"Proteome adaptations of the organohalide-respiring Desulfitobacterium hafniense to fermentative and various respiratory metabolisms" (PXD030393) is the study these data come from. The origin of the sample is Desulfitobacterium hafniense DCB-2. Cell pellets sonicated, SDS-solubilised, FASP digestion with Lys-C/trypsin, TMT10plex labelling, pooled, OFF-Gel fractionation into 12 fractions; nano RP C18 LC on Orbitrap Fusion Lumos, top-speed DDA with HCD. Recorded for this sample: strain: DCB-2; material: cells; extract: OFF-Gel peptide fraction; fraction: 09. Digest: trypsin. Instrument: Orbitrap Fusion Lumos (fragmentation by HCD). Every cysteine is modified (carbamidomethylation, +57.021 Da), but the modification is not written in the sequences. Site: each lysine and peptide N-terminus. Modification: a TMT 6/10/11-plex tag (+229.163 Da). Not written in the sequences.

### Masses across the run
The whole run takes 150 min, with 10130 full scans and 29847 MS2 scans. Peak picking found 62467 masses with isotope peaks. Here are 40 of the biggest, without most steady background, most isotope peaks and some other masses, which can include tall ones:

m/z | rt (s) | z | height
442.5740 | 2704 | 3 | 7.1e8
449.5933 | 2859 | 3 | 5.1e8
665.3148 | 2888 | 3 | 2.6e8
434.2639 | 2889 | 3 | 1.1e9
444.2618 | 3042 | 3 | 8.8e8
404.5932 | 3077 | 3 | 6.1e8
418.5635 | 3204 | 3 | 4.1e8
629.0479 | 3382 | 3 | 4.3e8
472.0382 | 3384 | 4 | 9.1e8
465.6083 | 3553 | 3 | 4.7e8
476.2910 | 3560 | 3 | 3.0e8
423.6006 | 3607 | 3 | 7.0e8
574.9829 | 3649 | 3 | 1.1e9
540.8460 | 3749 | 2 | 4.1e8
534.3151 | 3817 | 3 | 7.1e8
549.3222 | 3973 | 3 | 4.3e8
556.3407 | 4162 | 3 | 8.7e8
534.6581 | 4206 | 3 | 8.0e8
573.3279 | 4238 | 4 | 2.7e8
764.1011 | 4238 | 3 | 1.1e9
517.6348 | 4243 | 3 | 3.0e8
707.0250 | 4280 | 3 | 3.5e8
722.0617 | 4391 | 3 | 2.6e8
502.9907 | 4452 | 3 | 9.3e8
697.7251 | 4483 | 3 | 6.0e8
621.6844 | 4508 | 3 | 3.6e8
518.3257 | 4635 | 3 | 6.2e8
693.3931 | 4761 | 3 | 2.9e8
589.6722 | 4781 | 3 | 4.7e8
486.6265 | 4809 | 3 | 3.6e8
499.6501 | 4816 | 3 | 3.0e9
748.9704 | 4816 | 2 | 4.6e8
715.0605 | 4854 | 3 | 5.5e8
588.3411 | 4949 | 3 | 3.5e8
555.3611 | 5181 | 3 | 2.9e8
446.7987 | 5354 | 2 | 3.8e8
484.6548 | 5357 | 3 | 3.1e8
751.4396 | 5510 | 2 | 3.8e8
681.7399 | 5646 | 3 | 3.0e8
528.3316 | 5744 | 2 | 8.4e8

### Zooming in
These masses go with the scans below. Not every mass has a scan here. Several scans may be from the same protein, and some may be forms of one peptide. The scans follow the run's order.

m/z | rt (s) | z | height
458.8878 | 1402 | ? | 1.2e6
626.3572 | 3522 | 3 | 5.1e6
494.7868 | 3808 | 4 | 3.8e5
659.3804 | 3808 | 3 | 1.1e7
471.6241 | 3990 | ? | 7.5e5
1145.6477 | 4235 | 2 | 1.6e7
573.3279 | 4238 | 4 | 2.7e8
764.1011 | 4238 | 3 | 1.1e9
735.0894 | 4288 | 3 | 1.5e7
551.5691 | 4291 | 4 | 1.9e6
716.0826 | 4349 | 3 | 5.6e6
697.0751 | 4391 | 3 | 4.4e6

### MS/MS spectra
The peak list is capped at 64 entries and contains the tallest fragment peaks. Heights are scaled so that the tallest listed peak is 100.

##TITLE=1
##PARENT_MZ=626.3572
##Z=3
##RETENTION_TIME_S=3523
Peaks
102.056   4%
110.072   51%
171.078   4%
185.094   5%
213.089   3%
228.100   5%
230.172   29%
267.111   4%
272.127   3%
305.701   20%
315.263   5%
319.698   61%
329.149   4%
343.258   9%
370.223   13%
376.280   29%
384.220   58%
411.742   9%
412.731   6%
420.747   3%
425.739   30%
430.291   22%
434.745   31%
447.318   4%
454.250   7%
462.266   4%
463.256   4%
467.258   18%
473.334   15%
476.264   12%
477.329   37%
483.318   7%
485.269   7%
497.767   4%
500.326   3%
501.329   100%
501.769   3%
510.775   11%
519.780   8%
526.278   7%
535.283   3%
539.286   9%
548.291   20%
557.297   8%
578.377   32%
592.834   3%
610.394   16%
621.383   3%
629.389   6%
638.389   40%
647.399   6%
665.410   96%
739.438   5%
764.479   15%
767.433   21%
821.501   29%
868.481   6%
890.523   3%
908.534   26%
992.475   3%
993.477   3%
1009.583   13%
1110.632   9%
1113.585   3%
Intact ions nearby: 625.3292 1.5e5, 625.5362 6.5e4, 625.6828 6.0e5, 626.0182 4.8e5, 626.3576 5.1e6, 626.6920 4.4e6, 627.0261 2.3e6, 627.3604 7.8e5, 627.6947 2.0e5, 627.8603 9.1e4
Candidate: ISAHETTSGVSTTK (99%)
Peak annotations:
376.280	y1
477.329	y2
578.377	y3
665.410	y4
764.479	y5
821.501	y6
908.534	y7
1009.583	y8
1110.632	y9
343.258	b1
430.291	b2
501.329	b3
638.389	b4
319.698	b4++
767.433	b5
384.220	b5++
868.481	b6
434.745	b6++
485.269	b7++
1113.585	b9
557.297	b9++
647.399	y4-H2O
890.523	y7-H2O
483.318	b3-H2O
425.739	b6-H2O++
476.264	b7-H2O++
519.780	b8-H2O++
548.291	b9-H2O++
315.263	a1
473.334	a3
610.394	a4
739.438	a5
267.111	int HE
102.056	imm(E)
110.072	imm(H)
230.172	whole tag

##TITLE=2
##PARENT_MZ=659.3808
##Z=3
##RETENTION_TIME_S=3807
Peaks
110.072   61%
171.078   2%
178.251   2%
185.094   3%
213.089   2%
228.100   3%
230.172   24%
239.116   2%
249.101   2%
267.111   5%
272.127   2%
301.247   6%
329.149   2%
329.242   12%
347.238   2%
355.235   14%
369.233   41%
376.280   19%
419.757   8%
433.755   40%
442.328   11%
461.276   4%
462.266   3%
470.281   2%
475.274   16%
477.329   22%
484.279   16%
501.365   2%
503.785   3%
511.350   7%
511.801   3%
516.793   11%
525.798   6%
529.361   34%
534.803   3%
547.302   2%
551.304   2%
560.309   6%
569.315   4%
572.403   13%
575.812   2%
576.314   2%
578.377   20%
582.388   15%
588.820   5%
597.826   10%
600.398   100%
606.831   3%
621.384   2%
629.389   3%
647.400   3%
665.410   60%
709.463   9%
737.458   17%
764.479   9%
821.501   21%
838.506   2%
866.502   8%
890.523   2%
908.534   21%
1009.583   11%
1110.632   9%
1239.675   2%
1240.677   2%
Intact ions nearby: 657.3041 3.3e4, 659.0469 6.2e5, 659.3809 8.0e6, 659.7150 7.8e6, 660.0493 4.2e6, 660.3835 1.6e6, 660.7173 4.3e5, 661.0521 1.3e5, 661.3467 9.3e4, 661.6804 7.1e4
Relative to scan 1, this peptide measures about 99.07 Da heavier. The peaks in common include scan 1's y2, y3, y4, y5, y6, y7, y8 and y9. Shifted by that mass, divided by the ion's charge: that scan's b1 to 442.328 (b2 here), b2 to 529.361 (b3 here), b3 to 600.398 (b4 here), b4 to 737.458 (b5 here), b4++ to 369.233 (b5++ here).
Candidate: VISAHETTSGVSTTK (99%)
Peak annotations:
376.280	y1
477.329	y2
578.377	y3
665.410	y4
764.479	y5
821.501	y6
908.534	y7
1009.583	y8
1110.632	y9
1239.675	y10
329.242	b1
442.328	b2
529.361	b3
600.398	b4
737.458	b5
369.233	b5++
866.502	b6
433.755	b6++
484.279	b7++
534.803	b8++
606.831	b10++
647.400	y4-H2O
890.523	y7-H2O
547.302	y9-NH3++
511.350	b3-H2O
582.388	b4-H2O
475.274	b7-H2O++
525.798	b8-H2O++
569.315	b9-H2O++
597.826	b10-H2O++
301.247	a1
501.365	a3
572.403	a4
709.463	a5
838.506	a6
239.116	int HE-CO
249.101	int HE-H2O
267.111	int HE
110.072	imm(H)
230.172	whole tag
1240.677	y10 isotope

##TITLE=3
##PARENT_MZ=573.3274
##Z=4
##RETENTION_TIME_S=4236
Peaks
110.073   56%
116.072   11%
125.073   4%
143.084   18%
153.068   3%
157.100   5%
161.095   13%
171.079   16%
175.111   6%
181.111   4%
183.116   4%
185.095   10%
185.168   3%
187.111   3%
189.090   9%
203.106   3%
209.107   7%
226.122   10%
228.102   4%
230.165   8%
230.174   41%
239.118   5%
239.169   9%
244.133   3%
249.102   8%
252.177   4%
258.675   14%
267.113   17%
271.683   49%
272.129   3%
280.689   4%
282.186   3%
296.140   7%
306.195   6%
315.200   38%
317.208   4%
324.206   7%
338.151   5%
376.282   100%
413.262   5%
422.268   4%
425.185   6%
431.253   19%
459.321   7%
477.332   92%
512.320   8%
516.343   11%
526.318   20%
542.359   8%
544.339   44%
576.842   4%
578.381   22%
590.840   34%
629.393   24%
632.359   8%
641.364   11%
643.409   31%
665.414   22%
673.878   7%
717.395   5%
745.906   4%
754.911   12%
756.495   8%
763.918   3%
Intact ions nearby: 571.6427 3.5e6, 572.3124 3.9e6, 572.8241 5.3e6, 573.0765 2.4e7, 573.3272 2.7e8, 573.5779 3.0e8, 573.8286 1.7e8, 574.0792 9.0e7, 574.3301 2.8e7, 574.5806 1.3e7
Against scan 2, this peptide measures about 314.16 Da heavier. The peaks in common include that scan's y1, y2, y3 and y4. Shifted by that mass, divided by the ion's charge: that scan's b1 to 643.409 (b5 here), b2 to 756.495 (b6 here), b5++ to 526.318 (b9++ here), b6++ to 590.840 (b10++ here), b7++ to 641.364 (b11++ here).
Candidate: SGGIVISAHETTSGVSTTK (99%)
Peak annotations:
376.282	y1
477.332	y2
239.169	y2++
578.381	y3
665.414	y4
317.208	b1
431.253	b3
544.339	b4
643.409	b5
756.495	b6
526.318	b9++
590.840	b10++
641.364	b11++
763.918	b14++
459.321	y2-H2O
230.165	y2-H2O++
280.689	y3-H2O++
324.206	y4-H2O++
632.359	b11-H2O++
754.911	b14-H2O++
516.343	a4
157.100	int GV
161.095	int TS-CO
171.079	int TS-H2O
175.111	int TT-CO
181.111	int AH-CO
185.095	int TT-H2O
187.111	int VS
189.090	int TS
203.106	int TT
209.107	int AH
226.122	int SGV-H2O
239.118	int HE-CO
244.133	int SGV
249.102	int HE-H2O
267.113	int HE
296.140	int SAH
338.151	int AHE
425.185	int SAHE
110.073	imm(H)
230.174	whole tag

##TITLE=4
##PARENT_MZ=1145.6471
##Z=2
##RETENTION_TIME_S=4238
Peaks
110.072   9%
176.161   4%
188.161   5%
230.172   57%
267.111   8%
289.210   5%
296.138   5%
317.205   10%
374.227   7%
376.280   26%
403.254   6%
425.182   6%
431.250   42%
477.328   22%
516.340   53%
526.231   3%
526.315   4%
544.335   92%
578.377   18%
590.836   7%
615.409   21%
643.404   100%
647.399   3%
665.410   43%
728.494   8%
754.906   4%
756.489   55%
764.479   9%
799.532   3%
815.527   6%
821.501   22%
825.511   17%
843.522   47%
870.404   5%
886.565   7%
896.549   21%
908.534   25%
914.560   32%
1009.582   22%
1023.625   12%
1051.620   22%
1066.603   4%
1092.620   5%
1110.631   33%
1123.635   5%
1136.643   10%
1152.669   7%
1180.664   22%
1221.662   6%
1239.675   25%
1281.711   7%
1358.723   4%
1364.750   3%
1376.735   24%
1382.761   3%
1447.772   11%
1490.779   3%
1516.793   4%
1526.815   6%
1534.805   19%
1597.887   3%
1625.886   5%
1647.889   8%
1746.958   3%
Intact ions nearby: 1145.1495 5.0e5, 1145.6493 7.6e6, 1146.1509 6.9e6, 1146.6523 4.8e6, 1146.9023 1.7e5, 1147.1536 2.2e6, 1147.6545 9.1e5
Same neutral mass as scan 3, at another charge and at about the same time. Recurring here: that scan's b5, b6, b9++, b10++, y1, y2, y3 and y4.
Candidate: SGGIVISAHETTSGVSTTK (99%)
Peak annotations:
376.280	y1
477.328	y2
578.377	y3
665.410	y4
764.479	y5
821.501	y6
908.534	y7
1009.582	y8
1110.631	y9
1239.675	y10
1376.735	y11
1447.772	y12
1534.805	y13
1647.889	y14
1746.958	y15
317.205	b1
374.227	b2
431.250	b3
544.335	b4
643.404	b5
756.489	b6
843.522	b7
914.560	b8
1051.620	b9
526.315	b9++
1180.664	b10
590.836	b10++
1281.711	b11
1382.761	b12
1526.815	b14
1625.886	b15
647.399	y4-H2O
1092.620	y9-H2O
1221.662	y10-H2O
1358.723	y11-H2O
1516.793	y13-H2O
825.511	b7-H2O
896.549	b8-H2O
1364.750	b12-H2O
754.906	b14-H2O++
289.210	a1
403.254	a3
516.340	a4
615.409	a5
728.494	a6
815.527	a7
886.565	a8
1023.625	a9
1152.669	a10
1597.887	a15
1136.643	p-H2O++
267.111	int HE
296.138	int SAH
425.182	int SAHE
110.072	imm(H)
230.172	whole tag

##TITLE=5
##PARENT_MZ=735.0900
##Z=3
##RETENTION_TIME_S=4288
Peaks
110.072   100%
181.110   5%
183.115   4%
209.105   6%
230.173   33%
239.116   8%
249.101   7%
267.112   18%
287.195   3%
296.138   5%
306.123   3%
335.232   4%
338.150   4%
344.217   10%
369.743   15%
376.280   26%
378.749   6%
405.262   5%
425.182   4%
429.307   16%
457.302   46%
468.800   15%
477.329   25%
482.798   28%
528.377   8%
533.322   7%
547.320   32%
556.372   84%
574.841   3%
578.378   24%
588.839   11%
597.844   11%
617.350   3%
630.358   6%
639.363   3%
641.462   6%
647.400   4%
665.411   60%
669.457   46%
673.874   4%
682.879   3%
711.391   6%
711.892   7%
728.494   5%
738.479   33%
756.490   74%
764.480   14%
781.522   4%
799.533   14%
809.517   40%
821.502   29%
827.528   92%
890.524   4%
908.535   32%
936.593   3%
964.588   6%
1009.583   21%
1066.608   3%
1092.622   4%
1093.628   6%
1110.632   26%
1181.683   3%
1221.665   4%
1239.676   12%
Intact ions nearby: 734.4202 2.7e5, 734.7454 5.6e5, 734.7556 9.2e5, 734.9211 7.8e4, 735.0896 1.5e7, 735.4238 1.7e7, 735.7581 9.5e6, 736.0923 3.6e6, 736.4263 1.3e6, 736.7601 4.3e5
Relative to scan 4, this peptide measures about 87.03 Da lighter. Shared peaks include that scan's y3, y4, y5, y6, y7, y8, y9 and y10. Moved by the same mass: scan 4's b2 to 287.195 (b1 here), b3 to 344.217 (b2 here), b4 to 457.302 (b3 here), b5 to 556.372 (b4 here), b6 to 669.457 (b5 here).
Candidate: GGIVISAHETTSGVSTTK (99%)
Peak annotations:
376.280	y1
477.329	y2
578.378	y3
665.411	y4
764.480	y5
821.502	y6
908.535	y7
1009.583	y8
1110.632	y9
1239.676	y10
287.195	b1
344.217	b2
457.302	b3
556.372	b4
669.457	b5
756.490	b6
827.528	b7
964.588	b8
482.798	b8++
1093.628	b9
547.320	b9++
597.844	b10++
647.400	y4-H2O
890.524	y7-H2O
1092.622	y9-H2O
1221.665	y10-H2O
738.479	b6-H2O
809.517	b7-H2O
588.839	b10-H2O++
639.363	b11-H2O++
682.879	b12-H2O++
711.391	b13-H2O++
429.307	a3
528.377	a4
641.462	a5
728.494	a6
799.533	a7
936.593	a8
181.110	int AH-CO
209.105	int AH
239.116	int HE-CO
249.101	int HE-H2O
267.112	int HE
296.138	int SAH
338.150	int AHE
425.182	int SAHE
110.072	imm(H)
230.173	whole tag
711.892	b13-H2O++ isotope

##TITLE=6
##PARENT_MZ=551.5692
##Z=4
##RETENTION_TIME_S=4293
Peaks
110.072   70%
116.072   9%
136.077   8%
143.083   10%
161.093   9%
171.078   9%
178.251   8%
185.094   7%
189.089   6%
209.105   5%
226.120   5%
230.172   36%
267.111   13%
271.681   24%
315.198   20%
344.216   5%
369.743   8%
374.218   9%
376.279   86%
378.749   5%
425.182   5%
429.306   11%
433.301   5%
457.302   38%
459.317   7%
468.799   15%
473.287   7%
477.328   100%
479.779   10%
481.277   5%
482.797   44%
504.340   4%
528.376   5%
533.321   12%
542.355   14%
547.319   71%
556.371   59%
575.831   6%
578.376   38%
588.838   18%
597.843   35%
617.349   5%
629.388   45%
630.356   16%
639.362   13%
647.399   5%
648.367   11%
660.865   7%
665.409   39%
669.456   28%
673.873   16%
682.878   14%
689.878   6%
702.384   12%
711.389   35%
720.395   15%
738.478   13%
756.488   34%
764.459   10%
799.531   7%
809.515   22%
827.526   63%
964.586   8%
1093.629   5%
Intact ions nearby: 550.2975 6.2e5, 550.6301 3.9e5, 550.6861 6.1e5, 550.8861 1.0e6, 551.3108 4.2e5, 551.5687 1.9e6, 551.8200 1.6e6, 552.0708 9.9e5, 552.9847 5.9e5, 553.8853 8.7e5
Same neutral mass as scan 5, at another charge and at about the same time. Recurring here: that scan's b8++, b9, b9++, b10++, y1, y2, y3 and y4.
Candidate: GGIVISAHETTSGVSTTK (99%)
Peak annotations:
376.279	y1
477.328	y2
578.376	y3
665.409	y4
344.216	b2
457.302	b3
556.371	b4
669.456	b5
756.488	b6
827.526	b7
964.586	b8
482.797	b8++
1093.629	b9
547.319	b9++
597.843	b10++
648.367	b11++
720.395	b13++
459.317	y2-H2O
647.399	y4-H2O
738.478	b6-H2O
809.515	b7-H2O
588.838	b10-H2O++
639.362	b11-H2O++
682.878	b12-H2O++
711.389	b13-H2O++
429.306	a3
528.376	a4
799.531	a7
161.093	int TS-CO
171.078	int TS-H2O
189.089	int TS
209.105	int AH
267.111	int HE
425.182	int SAHE
110.072	imm(H)
230.172	whole tag

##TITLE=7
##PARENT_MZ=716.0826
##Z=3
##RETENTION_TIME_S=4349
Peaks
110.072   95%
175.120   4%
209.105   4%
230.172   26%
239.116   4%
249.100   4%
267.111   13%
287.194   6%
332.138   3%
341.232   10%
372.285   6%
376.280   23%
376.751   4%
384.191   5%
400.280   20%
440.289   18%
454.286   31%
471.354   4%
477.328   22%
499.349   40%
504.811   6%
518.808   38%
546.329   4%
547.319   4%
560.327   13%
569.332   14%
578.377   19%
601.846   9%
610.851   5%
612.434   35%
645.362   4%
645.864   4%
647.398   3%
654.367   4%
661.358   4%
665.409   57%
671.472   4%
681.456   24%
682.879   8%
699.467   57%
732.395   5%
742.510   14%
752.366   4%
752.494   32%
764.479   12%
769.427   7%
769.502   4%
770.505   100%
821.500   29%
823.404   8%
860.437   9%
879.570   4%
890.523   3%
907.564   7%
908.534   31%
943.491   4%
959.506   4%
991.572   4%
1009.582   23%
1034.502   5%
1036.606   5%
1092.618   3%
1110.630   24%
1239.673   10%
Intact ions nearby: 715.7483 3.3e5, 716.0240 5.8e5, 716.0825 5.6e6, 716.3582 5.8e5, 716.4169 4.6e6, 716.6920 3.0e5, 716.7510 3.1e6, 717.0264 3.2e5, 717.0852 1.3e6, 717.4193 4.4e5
Against scan 6, this peptide measures about 57.02 Da lighter. Shared peaks include scan 6's y1, y2, y3 and y4. Shifted by that mass: that scan's b2 to 287.194 (b1 here), b3 to 400.280 (b2 here), b4 to 499.349 (b3 here), b5 to 612.434 (b4 here), b6 to 699.467 (b5 here).
Candidate: GIVISAHETTSGVSTTK (99%)
Peak annotations:
376.280	y1
477.328	y2
578.377	y3
665.409	y4
764.479	y5
821.500	y6
908.534	y7
1009.582	y8
1110.630	y9
1239.673	y10
287.194	b1
400.280	b2
499.349	b3
612.434	b4
699.467	b5
770.505	b6
907.564	b7
454.286	b7++
1036.606	b8
518.808	b8++
569.332	b9++
647.398	y4-H2O
890.523	y7-H2O
991.572	y8-H2O
1092.618	y9-H2O
681.456	b5-H2O
752.494	b6-H2O
560.327	b9-H2O++
610.851	b10-H2O++
654.367	b11-H2O++
682.879	b12-H2O++
372.285	a2
471.354	a3
671.472	a5
742.510	a6
879.570	a7
209.105	int AH
239.116	int HE-CO
249.100	int HE-H2O
267.111	int HE
110.072	imm(H)
230.172	whole tag

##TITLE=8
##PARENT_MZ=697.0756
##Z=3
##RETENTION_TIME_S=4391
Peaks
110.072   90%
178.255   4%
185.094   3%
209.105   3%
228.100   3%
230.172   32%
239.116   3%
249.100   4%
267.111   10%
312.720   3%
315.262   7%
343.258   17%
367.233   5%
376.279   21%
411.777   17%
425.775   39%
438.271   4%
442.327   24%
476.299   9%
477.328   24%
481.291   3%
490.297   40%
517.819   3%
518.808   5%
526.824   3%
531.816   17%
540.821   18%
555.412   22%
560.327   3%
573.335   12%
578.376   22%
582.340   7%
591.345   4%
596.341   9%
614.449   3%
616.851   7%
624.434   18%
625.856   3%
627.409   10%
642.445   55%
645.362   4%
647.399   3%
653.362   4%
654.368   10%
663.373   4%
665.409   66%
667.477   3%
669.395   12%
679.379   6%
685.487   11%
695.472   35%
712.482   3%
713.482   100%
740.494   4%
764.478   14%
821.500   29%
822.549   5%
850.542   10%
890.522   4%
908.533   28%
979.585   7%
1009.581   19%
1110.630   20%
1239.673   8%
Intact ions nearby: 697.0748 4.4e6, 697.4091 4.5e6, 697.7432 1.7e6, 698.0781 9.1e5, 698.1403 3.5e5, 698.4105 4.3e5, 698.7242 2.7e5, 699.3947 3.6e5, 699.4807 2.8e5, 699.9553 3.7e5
Relative to scan 7, the neutral mass is about 57.02 Da lighter. The peaks in common include scan 7's y3, y4, y5, y6, y7, y8, y9 and y10. Shifted by that mass: scan 7's b2 to 343.258 (b1 here), b3 to 442.327 (b2 here), b4 to 555.412 (b3 here), b5 to 642.445 (b4 here), b6 to 713.482 (b5 here).
Candidate: IVISAHETTSGVSTTK (99%)
Peak annotations:
376.279	y1
477.328	y2
578.376	y3
665.409	y4
764.478	y5
821.500	y6
908.533	y7
1009.581	y8
1110.630	y9
1239.673	y10
343.258	b1
442.327	b2
555.412	b3
642.445	b4
713.482	b5
850.542	b6
425.775	b6++
979.585	b7
490.297	b7++
540.821	b8++
591.345	b9++
663.373	b11++
647.399	y4-H2O
890.522	y7-H2O
624.434	b4-H2O
695.472	b5-H2O
481.291	b7-H2O++
531.816	b8-H2O++
582.340	b9-H2O++
625.856	b10-H2O++
654.368	b11-H2O++
315.262	a1
614.449	a4
685.487	a5
822.549	a6
209.105	int AH
239.116	int HE-CO
249.100	int HE-H2O
267.111	int HE
110.072	imm(H)
230.172	whole tag

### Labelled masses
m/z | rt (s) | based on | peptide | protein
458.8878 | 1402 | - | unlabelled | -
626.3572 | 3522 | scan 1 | ISAHETTSGVSTTK | Putative cell wall binding repeat 2-containing protein (B8FWI6)
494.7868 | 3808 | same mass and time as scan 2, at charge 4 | VISAHETTSGVSTTK | Putative cell wall binding repeat 2-containing protein (B8FWI6)
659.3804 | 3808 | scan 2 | VISAHETTSGVSTTK | Putative cell wall binding repeat 2-containing protein (B8FWI6)
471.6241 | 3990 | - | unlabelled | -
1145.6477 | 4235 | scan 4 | SGGIVISAHETTSGVSTTK | Putative cell wall binding repeat 2-containing protein (B8FWI6)
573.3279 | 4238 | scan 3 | SGGIVISAHETTSGVSTTK | Putative cell wall binding repeat 2-containing protein (B8FWI6)
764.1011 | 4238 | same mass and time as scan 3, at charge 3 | SGGIVISAHETTSGVSTTK | Putative cell wall binding repeat 2-containing protein (B8FWI6)
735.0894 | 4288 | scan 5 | GGIVISAHETTSGVSTTK | Putative cell wall binding repeat 2-containing protein (B8FWI6)
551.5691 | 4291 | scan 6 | GGIVISAHETTSGVSTTK | Putative cell wall binding repeat 2-containing protein (B8FWI6)
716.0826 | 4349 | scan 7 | GIVISAHETTSGVSTTK | Putative cell wall binding repeat 2-containing protein (B8FWI6)
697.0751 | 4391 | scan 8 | IVISAHETTSGVSTTK | Putative cell wall binding repeat 2-containing protein (B8FWI6)

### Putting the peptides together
- Scans 1, 2, 3, 4, 5, 6, 7 and 8: 6 peptides of Putative cell wall binding repeat 2-containing protein (Dhaf_4483, B8FWI6). These scans cover residues 475-493 of its 1135 residues.